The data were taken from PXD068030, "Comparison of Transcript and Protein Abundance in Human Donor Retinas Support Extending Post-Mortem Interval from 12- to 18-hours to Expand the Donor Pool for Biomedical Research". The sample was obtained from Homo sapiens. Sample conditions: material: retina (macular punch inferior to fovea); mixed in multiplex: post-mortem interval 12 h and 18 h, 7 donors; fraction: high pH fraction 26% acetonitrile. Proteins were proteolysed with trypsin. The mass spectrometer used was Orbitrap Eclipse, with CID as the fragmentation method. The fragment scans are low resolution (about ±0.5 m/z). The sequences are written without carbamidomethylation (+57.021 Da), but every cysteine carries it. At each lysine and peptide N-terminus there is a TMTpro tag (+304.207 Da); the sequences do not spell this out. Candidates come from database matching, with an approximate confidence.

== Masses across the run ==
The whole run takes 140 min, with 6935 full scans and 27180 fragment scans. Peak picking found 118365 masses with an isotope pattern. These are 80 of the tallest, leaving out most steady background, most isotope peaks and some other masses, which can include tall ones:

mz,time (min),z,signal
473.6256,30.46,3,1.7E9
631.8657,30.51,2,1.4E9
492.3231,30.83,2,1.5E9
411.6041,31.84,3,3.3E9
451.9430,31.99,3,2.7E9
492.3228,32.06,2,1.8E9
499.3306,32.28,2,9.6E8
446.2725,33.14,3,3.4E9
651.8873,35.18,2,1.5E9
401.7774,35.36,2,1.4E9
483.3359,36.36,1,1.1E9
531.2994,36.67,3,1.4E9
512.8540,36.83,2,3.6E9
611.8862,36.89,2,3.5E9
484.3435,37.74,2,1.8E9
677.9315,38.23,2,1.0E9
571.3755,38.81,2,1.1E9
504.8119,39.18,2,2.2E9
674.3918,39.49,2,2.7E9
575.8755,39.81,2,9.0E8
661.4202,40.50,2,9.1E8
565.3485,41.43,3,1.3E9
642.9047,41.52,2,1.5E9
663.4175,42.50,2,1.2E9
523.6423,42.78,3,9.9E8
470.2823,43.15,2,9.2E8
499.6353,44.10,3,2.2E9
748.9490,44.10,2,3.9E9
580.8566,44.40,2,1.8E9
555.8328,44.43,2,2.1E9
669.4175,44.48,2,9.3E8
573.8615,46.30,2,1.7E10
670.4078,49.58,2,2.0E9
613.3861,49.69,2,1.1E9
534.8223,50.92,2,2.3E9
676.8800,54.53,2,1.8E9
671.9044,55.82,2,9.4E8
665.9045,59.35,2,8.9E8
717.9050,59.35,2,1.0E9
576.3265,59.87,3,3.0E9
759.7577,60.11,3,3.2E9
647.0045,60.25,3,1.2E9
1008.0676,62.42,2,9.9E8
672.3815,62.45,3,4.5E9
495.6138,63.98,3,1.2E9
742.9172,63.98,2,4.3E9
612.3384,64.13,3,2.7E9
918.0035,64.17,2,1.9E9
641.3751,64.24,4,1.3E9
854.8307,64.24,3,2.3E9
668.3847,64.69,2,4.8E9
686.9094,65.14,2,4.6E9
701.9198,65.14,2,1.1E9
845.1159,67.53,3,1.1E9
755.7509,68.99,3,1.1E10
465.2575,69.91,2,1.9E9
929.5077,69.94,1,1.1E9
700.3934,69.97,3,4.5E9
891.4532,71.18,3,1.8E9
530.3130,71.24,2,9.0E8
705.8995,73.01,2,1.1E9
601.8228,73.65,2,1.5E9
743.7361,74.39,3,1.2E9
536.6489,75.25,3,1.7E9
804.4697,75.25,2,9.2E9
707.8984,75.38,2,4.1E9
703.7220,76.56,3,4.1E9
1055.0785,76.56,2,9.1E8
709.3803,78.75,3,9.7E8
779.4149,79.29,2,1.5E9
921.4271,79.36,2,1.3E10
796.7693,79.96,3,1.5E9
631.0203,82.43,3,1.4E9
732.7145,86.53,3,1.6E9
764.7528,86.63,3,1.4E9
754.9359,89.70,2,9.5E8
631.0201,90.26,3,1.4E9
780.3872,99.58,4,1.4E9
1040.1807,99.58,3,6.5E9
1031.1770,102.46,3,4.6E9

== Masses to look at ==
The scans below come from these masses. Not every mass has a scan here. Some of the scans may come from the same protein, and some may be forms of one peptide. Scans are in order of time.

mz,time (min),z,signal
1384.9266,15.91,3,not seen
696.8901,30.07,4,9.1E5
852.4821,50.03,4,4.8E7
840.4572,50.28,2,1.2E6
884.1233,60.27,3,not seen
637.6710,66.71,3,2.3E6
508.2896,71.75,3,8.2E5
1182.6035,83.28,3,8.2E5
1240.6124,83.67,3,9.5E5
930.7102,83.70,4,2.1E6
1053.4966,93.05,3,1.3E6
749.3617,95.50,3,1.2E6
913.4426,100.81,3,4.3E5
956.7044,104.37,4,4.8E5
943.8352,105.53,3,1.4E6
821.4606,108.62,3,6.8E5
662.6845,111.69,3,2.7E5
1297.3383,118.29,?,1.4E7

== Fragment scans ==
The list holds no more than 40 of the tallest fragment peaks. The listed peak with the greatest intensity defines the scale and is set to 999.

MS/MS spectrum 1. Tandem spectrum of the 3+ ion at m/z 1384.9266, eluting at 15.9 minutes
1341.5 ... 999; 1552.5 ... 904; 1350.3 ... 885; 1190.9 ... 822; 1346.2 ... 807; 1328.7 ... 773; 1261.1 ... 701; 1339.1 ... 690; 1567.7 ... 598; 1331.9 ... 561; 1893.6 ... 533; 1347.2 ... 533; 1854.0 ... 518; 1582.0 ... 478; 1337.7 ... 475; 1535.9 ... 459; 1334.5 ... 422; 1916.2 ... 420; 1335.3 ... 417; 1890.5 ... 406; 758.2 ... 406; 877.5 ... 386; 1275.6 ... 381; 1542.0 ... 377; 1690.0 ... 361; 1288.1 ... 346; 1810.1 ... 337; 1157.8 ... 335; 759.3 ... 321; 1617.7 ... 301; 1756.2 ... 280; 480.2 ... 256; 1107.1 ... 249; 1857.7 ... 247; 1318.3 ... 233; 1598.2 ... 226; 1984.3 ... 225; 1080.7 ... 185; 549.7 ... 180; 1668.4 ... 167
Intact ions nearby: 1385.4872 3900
Putative peptide: none found

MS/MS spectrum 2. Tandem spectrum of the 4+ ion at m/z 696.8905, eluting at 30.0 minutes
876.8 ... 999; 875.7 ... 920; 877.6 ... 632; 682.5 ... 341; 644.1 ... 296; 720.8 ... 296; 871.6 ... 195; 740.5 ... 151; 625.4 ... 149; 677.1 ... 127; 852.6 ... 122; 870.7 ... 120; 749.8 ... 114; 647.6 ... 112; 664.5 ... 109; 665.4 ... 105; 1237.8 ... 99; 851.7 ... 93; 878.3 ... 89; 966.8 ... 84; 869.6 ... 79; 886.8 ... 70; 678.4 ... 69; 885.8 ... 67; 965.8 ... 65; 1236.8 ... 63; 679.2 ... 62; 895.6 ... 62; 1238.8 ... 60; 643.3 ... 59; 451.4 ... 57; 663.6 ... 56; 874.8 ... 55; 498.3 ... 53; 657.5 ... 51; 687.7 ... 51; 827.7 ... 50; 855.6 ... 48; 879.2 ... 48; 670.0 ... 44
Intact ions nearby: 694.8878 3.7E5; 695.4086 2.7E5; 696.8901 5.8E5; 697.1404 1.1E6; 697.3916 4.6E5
Putative peptide: KEESETANKN[Deamidated]DSSK (65%); else KEESETAN[Deamidated]KNDSSK (30%)
Protein: DNA topoisomerase 2-beta (TOP2B, Q02880)
Labelled peaks for the leading candidate:
mz,ion
451.4,y1
625.4,y3
740.5,y4
855.6,y5
851.7,y10++
895.6,y11++
498.3,b3++
965.8,b9++
682.5,b10+++
720.8,b11+++
749.8,b8++ or b12+++

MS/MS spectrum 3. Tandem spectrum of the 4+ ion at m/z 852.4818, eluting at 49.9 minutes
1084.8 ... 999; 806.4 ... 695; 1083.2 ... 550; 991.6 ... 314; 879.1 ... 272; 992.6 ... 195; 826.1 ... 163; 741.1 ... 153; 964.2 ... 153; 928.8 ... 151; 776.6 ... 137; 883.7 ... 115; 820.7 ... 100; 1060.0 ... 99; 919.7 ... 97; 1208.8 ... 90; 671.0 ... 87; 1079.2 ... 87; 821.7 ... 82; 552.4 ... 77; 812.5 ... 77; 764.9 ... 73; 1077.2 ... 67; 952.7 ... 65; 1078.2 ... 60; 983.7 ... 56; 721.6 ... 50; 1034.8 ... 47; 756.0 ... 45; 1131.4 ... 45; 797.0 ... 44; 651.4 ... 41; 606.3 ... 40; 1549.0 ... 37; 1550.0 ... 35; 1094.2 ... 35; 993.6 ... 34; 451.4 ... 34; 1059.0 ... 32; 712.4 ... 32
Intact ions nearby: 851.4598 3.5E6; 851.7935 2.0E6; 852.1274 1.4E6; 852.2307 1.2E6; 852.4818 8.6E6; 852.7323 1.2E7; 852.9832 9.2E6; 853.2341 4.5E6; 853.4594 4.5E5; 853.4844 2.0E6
Putative peptide: ESKEEETSIDVAGKPNEVTK (99%)
Protein: Monocarboxylate transporter 1 (SLC16A1, P53985)
Labelled peaks:
mz,ion
451.4,y1
552.4,y2
651.4,y3
991.6,y6
741.1,y8++
776.6,y9++
826.1,y10++
883.7,y11++
606.3,b5++
671.0,b6++
721.6,b7++
764.9,b8++
879.1,b10++
928.8,b11++
964.2,b12++
1208.8,b14++
806.4,b14+++
952.7,b18+++
919.7,b11-H2O++ or b17+++

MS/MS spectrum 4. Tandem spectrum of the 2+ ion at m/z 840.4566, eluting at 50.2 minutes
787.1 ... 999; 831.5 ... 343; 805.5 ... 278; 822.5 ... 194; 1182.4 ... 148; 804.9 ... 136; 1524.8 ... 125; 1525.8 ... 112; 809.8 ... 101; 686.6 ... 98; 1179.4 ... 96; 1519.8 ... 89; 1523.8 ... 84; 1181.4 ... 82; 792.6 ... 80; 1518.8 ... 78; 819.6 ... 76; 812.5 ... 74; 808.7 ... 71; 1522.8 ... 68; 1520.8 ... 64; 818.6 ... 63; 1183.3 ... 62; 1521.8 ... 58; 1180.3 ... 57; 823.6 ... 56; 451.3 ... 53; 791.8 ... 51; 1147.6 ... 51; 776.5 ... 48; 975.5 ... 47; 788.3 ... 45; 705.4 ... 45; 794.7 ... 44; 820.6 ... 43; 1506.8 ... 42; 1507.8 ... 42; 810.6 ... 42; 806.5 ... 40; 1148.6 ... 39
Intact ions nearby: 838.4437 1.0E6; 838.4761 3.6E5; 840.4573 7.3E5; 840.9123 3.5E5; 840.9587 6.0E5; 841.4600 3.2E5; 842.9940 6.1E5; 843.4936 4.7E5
Putative peptide: STLVMGIQQENR (60%); else none of these (40%)
Protein: FGFR1 oncogene partner 2 (FGFR1OP2, Q9NVK5), if the peptide is right
Labelled peaks:
mz,ion
787.1,y6
975.5,y8
705.4,b4
818.6,b5-H2O
831.5,prec-H2O++

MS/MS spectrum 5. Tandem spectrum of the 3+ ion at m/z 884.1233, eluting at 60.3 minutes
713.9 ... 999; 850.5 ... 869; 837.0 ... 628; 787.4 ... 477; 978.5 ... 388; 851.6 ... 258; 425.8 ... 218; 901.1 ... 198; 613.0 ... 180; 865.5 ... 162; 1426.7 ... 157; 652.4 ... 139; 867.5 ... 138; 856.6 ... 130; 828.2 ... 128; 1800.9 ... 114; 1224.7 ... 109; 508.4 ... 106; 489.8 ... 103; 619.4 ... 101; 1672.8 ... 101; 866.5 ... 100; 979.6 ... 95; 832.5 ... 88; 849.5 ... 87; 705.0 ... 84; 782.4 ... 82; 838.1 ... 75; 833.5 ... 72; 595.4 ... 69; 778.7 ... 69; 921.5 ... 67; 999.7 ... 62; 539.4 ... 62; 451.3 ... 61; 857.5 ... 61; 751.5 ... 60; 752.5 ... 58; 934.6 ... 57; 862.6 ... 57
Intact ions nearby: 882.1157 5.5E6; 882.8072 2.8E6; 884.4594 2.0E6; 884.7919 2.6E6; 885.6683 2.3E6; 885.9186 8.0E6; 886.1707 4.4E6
Putative peptide: NTVYNSDDNVFVGAPTGSGK (99%)
Protein: U5 small nuclear ribonucleoprotein 200 kDa helicase (SNRNP200, O75643)
Labelled peaks:
mz,ion
451.3,y1
508.4,y2
595.4,y3
652.4,y4
850.5,y6
425.8,y6++
921.5,y7
978.5,y8
489.8,y8++
539.4,y9++
1224.7,y10
613.0,y10++
619.4,b3
782.4,b4
1426.7,b10
713.9,b10++
787.4,b11++
1672.8,b12
837.0,b12++
865.5,b13++
1800.9,b14
901.1,b14++
832.5,y6-H2O
705.0,b10-H2O++
828.2,b12-H2O++
856.6,b13-H2O++
851.6,y6 isotope
979.6,y8 isotope

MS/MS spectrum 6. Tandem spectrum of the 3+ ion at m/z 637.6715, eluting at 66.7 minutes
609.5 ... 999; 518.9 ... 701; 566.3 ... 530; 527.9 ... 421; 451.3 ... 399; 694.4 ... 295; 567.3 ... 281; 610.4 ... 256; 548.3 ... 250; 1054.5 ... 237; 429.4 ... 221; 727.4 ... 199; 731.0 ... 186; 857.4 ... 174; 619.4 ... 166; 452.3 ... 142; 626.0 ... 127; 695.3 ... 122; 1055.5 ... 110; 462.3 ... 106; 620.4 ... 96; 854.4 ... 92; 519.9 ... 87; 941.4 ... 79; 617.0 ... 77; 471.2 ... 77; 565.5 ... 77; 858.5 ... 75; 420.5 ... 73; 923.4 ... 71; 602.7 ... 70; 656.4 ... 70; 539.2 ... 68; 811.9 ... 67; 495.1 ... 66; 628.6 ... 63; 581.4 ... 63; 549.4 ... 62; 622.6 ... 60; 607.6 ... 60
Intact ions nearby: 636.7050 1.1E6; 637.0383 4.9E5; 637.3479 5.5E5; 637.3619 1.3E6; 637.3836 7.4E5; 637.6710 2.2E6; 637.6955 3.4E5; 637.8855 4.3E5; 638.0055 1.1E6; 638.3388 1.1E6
Putative peptide: N[Deamidated]SAFESLYQDK (95%)
Protein: U5 small nuclear ribonucleoprotein 200 kDa helicase (SNRNP200, O75643)
Labelled peaks:
mz,ion
451.3,y1
566.3,y2
694.4,y3
857.4,y4
429.4,y4++
854.4,b5
941.4,b6
471.2,b6++
1054.5,b7
527.9,b7++
609.5,b8++
731.0,b10++
548.3,y2-H2O
923.4,b6-H2O
462.3,b6-H2O++
518.9,b7-H2O++
452.3,y1 isotope
695.3,y3 isotope
858.5,y4 isotope
1055.5,b7 isotope

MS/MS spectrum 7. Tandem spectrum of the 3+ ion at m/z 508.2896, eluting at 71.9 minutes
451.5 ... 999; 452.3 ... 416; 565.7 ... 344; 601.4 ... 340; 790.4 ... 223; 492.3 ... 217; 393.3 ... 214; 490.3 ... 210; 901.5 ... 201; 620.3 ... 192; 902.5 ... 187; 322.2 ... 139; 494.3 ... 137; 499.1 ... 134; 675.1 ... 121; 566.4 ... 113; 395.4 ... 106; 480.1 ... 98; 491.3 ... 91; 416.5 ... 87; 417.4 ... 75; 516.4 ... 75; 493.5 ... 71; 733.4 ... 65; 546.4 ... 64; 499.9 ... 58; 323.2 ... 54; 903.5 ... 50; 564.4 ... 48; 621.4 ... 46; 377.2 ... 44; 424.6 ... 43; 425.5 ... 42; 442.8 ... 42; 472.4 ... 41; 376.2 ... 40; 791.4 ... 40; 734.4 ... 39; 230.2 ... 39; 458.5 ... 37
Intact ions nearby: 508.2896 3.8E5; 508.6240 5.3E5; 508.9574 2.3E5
Putative peptide: AGLEDLQVAFR (99%)
Protein: Calmodulin-like protein 5 (CALML5, Q9NZT1), a common contaminant
Labelled peaks:
mz,ion
322.2,y2
393.3,y3
492.3,y4
620.3,y5
733.4,y6
546.4,b3
790.4,b5
516.4,b7++
565.7,b8++
601.4,b9++
675.1,b10++
493.5,y4 isotope
621.4,y5 isotope
734.4,y6 isotope
791.4,b5 isotope

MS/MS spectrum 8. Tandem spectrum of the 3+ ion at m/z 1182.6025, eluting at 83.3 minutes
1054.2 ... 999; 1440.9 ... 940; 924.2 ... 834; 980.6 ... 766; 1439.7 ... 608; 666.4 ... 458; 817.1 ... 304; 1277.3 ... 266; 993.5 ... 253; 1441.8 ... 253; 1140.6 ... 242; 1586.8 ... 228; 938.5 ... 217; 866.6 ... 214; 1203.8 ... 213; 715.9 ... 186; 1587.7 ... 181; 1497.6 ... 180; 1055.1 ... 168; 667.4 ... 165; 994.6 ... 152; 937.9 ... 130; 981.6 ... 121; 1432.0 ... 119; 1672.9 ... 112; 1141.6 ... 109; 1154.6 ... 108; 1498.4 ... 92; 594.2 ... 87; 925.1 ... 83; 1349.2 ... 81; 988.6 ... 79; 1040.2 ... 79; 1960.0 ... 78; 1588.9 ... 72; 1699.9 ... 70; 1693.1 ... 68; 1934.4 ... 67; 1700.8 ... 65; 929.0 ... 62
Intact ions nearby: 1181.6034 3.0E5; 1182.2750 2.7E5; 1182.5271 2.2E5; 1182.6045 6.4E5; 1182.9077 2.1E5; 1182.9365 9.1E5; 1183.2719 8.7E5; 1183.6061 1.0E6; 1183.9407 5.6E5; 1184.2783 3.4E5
Putative peptide: KTSFDQDSDVDIFPSDFPTEPPSLPR (90%)
Protein: DNA topoisomerase 2-beta (TOP2B, Q02880)
Labelled peaks:
mz,ion
666.4,y6
993.5,y9
1140.6,y10
1439.7,y13
1586.8,y14
1699.9,y15
594.2,b5++
715.9,b7++
817.1,b9++
866.6,b10++
924.2,b11++
1960.0,b12
980.6,b12++
1054.2,b13++
1203.8,b16++
1277.3,b17++
1440.9,b20++
1432.0,b20-H2O++
667.4,y6 isotope
994.6,y9 isotope
1141.6,y10 isotope
1587.7,y14 isotope
1700.8,y15 isotope

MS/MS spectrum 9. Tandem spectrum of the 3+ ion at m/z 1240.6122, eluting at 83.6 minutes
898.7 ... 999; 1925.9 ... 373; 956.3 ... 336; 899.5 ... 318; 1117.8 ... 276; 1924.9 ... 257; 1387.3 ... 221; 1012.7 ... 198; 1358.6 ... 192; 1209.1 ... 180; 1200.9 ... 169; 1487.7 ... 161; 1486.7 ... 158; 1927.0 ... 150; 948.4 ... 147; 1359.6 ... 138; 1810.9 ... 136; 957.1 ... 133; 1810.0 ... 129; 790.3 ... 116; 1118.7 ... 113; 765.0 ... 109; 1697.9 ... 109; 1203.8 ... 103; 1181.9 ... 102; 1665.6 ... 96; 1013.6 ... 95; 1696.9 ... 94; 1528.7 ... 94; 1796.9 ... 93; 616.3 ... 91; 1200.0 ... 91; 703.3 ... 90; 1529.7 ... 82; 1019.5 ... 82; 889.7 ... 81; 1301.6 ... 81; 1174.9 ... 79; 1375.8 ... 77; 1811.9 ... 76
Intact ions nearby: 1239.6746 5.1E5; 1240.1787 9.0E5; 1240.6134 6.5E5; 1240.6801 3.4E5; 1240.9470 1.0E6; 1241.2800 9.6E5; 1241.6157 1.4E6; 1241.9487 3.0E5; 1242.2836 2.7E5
Putative peptide: SPPWAGAGGTGAGDPILDPGLGLGPGQASASSPDDGGR (90%)
Protein: Protein phosphatase 1 regulatory subunit 3F (PPP1R3F, Q6ZSY5)
Labelled peaks:
mz,ion
616.3,y6
703.3,y7
790.3,y8
948.4,y10
1019.5,y11
1301.6,y14
1358.6,y15
1528.7,y17
765.0,y17++
898.7,y20++
956.3,y21++
1012.7,y22++
1117.8,y24++
1174.9,y25++
1203.8,y26++
1486.7,b14
1696.9,b16
1810.0,b17
1924.9,b18
1181.9,b23++
1359.6,y15 isotope
1487.7,b14 isotope
1529.7,y17 isotope
1697.9,b16 isotope
1810.9,b17 isotope
1925.9,b18 isotope

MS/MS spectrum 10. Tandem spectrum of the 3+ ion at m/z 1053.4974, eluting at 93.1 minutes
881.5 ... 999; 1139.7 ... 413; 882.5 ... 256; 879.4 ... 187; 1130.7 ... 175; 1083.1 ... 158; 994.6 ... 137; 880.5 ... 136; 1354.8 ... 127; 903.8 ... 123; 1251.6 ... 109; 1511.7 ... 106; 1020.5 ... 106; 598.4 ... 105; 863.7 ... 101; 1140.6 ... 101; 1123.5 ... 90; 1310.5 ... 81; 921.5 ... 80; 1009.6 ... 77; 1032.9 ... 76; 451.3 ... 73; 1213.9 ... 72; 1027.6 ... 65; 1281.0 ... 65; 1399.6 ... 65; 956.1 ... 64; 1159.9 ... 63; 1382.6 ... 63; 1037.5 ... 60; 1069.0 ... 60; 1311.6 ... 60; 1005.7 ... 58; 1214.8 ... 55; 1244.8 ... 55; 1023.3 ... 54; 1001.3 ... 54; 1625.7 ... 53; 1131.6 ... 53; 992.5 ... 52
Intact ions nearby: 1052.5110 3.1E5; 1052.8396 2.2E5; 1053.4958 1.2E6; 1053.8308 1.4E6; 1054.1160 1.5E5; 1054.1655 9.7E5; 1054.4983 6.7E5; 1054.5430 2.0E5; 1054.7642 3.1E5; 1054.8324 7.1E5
Putative peptide: ICDADPFQMENTDCYLPDAFK (99%)
Protein: Adhesion G protein-coupled receptor L2 (ADGRL2, O95490)
Labelled peaks:
mz,ion
451.3,y1
598.4,y2
881.5,y5
994.6,y6
879.4,b5
1123.5,b7
1251.6,b8
1382.6,b9
1511.7,b10
1625.7,b11
921.5,b13++
1001.3,b14++
1139.7,b16++
1281.0,b19++
1354.8,b20++
1009.6,y14-H2O++
992.5,b14-H2O++
1130.7,b16-H2O++
1083.1,b15++ or y15-H2O++
880.5,b5 isotope
882.5,y5 isotope

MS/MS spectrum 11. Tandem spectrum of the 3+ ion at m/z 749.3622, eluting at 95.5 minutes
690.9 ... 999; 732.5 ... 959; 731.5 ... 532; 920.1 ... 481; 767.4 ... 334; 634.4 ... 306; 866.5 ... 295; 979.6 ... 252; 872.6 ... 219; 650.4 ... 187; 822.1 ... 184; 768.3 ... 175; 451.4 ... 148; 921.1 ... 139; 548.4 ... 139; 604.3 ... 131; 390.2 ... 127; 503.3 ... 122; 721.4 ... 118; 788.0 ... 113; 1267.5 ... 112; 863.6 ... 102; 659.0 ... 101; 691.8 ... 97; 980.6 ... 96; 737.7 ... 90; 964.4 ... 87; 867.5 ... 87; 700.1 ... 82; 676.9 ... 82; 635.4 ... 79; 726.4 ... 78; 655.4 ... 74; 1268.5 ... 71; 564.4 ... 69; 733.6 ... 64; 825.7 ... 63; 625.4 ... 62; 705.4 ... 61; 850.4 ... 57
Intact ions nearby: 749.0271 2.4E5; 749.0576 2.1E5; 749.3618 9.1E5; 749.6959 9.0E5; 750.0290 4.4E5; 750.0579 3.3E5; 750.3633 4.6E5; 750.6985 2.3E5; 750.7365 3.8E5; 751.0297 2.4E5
Putative peptide: DEDWNMGDIVYTLTNR (99%)
Protein: 1,4-alpha-glucan-branching enzyme (GBE1, Q04446)
Labelled peaks:
mz,ion
390.2,y3
503.3,y4
604.3,y5
767.4,y6
866.5,y7
850.4,b4
964.4,b5
1267.5,b8
634.4,b8++
690.9,b9++
822.1,b11++
872.6,b12++
625.4,b8-H2O++
731.5,b10-H2O++
863.6,b12-H2O++
920.1,b13-H2O++
979.6,y8 or b14++
768.3,y6 isotope
867.5,y7 isotope
1268.5,b8 isotope

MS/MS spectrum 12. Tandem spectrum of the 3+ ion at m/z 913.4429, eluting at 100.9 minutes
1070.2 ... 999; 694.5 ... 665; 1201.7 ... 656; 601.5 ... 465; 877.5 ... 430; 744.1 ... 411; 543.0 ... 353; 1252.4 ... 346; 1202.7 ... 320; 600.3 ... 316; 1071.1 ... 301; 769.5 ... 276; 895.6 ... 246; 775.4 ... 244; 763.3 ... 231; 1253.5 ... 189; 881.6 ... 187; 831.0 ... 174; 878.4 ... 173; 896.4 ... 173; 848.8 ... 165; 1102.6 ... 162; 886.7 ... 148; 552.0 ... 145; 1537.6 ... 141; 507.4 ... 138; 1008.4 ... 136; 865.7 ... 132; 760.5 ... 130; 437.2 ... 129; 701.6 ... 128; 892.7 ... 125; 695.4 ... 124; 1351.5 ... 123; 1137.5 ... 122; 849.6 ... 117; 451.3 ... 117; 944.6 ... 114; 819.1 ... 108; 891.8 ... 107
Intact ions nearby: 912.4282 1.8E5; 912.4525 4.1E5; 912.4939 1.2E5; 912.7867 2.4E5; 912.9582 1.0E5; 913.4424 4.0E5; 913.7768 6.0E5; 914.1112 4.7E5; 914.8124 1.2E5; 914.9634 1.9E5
Putative peptide: IGILDQSAVWVDEMNYYDM[Oxidation]R (99%)
Protein: Exocyst complex component 2 (EXOC2, Q96KP1)
Labelled peaks:
mz,ion
437.2,y3
600.3,y4
763.3,y5
877.5,y6
1008.4,y7
1137.5,y8
1252.4,y9
1351.5,y10
1537.6,y11
769.5,y11++
819.1,y12++
701.6,b4
944.6,b6
1102.6,b8
552.0,b8++
1201.7,b9
601.5,b9++
694.5,b10++
744.1,b11++
1070.2,b16++
760.5,y11-H2O++
878.4,y6 isotope
1202.7,b9 isotope
1253.5,y9 isotope

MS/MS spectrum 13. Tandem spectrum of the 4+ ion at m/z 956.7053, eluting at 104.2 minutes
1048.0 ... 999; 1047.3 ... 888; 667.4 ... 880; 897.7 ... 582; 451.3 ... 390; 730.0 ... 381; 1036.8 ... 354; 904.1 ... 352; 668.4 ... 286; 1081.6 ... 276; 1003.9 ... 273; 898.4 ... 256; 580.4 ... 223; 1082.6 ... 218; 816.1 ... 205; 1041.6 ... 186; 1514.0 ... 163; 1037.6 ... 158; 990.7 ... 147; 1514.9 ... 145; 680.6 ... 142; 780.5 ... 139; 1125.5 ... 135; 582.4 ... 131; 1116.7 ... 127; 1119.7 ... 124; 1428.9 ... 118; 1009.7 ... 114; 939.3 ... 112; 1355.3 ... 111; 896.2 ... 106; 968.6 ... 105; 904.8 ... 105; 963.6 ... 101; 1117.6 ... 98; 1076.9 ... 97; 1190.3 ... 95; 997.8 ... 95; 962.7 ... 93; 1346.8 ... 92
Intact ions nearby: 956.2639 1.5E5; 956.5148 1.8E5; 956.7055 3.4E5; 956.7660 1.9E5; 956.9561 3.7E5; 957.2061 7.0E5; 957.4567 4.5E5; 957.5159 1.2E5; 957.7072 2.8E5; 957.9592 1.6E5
Putative peptide: SDGVHTVETEVGDYMFCFDNTFSTISEK (99%)
Protein: Transmembrane emp24 domain-containing protein 5 (TMED5, Q9Y3A6)
Labelled peaks:
mz,ion
451.3,y1
580.4,y2
667.4,y3
780.5,y4
968.6,y6
680.6,b10++
730.0,b11++
816.1,b13++
897.7,b14++
1036.8,b16++
1116.7,b17++
1190.3,b18++
1355.3,b21++
1428.9,b22++
668.4,y3 isotope

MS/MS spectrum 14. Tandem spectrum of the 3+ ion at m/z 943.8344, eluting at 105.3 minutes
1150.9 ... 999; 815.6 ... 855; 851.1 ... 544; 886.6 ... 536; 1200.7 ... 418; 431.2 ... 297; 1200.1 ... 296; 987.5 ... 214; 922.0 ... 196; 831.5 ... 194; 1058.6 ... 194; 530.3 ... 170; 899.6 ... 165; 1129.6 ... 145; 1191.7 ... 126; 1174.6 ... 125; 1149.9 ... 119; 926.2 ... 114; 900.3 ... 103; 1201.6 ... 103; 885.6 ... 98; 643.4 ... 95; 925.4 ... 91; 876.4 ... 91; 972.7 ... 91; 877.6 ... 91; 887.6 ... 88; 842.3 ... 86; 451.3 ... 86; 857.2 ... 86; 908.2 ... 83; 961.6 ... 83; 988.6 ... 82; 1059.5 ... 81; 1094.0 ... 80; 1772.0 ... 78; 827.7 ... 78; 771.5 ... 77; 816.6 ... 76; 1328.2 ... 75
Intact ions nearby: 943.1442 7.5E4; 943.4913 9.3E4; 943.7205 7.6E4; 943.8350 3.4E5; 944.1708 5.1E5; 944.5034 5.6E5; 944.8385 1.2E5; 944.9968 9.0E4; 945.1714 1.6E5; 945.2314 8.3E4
Putative peptide: LEEGEVNVLDNLAAATDQLVQQR (99%)
Protein: E3 ubiquitin-protein ligase TRIM22 (TRIM22, Q8IYM9)
Labelled peaks:
mz,ion
431.2,y3
530.3,y4
643.4,y5
771.5,y6
987.5,y8
1058.6,y9
1129.6,y10
1200.7,y11
961.6,b6
1174.6,b8
815.6,b12++
851.1,b13++
1772.0,b14
922.0,b15++
972.7,b16++
1094.0,b18++
1150.9,b19++
1200.1,b20++
1328.2,b22++
926.2,y17-H2O++
886.6,b14++ or y7
988.6,y8 isotope
1059.5,y9 isotope
1201.6,y11 isotope

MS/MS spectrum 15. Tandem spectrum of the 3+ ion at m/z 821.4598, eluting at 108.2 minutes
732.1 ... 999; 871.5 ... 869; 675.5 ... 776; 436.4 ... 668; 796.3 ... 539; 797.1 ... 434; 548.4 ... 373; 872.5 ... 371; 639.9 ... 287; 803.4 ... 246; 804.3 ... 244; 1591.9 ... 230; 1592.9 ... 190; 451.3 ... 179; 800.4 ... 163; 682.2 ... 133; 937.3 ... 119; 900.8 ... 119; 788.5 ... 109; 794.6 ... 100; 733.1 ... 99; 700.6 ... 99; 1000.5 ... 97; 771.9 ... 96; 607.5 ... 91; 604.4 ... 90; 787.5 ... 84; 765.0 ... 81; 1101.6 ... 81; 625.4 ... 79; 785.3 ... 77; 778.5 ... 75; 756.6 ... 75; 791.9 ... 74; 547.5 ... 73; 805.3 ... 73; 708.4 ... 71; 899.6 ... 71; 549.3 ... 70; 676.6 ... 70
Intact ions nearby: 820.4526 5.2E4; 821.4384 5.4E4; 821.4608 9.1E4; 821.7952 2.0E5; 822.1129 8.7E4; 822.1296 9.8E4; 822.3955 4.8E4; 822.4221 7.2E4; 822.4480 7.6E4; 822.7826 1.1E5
Putative peptide: N[Deamidated]VFDEAILAALEPPEPK (75%); else none of these (25%)
Protein: Cell division control protein 42 homolog (CDC42, P60953), if the peptide is right
Labelled peaks:
mz,ion
451.3,y1
548.4,y2
871.5,y5
436.4,y5++
1000.5,y6
604.4,b8++
639.9,b9++
675.5,b10++
732.1,b11++
1591.9,b12
796.3,b12++
787.5,b12-H2O++
549.3,y2 isotope
872.5,y5 isotope
1592.9,b12 isotope

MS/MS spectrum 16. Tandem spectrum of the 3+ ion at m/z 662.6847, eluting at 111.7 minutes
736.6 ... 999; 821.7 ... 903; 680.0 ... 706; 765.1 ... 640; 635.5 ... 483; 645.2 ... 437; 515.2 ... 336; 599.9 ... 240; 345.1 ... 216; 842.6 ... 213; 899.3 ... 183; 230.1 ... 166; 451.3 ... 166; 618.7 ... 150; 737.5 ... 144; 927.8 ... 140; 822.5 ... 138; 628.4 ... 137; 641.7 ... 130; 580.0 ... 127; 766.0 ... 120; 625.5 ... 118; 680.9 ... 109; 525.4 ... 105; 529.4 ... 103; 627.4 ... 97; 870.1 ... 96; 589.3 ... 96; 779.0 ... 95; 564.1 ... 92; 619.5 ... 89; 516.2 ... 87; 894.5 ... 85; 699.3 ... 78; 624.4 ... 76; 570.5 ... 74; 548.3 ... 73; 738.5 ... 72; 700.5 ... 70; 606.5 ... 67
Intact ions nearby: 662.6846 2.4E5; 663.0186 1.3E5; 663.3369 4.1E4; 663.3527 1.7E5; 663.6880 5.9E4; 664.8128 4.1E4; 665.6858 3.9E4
Putative peptide: LAYELYTEALGIDPN (90%)
Protein: DnaJ homolog subfamily C member 7 (DNAJC7, Q99615)
Labelled peaks:
mz,ion
230.1,y2
345.1,y3
515.2,y5
628.4,y6
699.3,y7
894.5,b5
580.0,b7++
680.0,b9++
736.6,b10++
765.1,b11++
821.7,b12++
927.8,b14++
635.5,b8-H2O++
870.1,b13-H2O++
624.4,a3
516.2,y5 isotope

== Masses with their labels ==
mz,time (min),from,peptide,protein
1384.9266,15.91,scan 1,unlabelled,-
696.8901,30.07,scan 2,KEESETANKN[Deamidated]DSSK (site uncertain),TOP2B
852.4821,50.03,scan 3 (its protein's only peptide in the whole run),ESKEEETSIDVAGKPNEVTK,SLC16A1 (rests on one peptide)
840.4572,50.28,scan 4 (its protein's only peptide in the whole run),STLVMGIQQENR (uncertain),"FGFR1OP2, if the peptide is right (rests on one peptide)"
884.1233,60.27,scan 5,NTVYNSDDNVFVGAPTGSGK,SNRNP200
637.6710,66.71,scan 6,N[Deamidated]SAFESLYQDK,SNRNP200
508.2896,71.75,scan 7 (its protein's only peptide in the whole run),AGLEDLQVAFR,"CALML5, a contaminant (rests on one peptide)"
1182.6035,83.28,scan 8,KTSFDQDSDVDIFPSDFPTEPPSLPR,TOP2B
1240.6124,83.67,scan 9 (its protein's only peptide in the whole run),SPPWAGAGGTGAGDPILDPGLGLGPGQASASSPDDGGR,PPP1R3F (rests on one peptide)
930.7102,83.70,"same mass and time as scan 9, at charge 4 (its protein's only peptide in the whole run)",SPPWAGAGGTGAGDPILDPGLGLGPGQASASSPDDGGR,PPP1R3F (rests on one peptide)
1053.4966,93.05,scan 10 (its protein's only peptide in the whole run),ICDADPFQMENTDCYLPDAFK,ADGRL2 (rests on one peptide)
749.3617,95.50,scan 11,DEDWNMGDIVYTLTNR,GBE1
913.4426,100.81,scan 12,IGILDQSAVWVDEMNYYDM[Oxidation]R,EXOC2
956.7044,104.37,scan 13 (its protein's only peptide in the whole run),SDGVHTVETEVGDYMFCFDNTFSTISEK,TMED5 (rests on one peptide)
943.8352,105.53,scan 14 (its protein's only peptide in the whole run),LEEGEVNVLDNLAAATDQLVQQR,TRIM22 (rests on one peptide)
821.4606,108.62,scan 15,N[Deamidated]VFDEAILAALEPPEPK (uncertain),"CDC42, if the peptide is right"
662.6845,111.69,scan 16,LAYELYTEALGIDPN,DNAJC7
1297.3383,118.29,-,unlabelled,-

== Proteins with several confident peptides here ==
- Scans 2 and 8: 2 peptides of DNA topoisomerase 2-beta (TOP2B, Q02880). These scans cover residues 34-47 and 1574-1599 of its 1626 residues.
- Scans 5 and 6: 2 peptides of U5 small nuclear ribonucleoprotein 200 kDa helicase (SNRNP200, O75643). These scans cover residues 1314-1324 and 1337-1356 of its 2136 residues.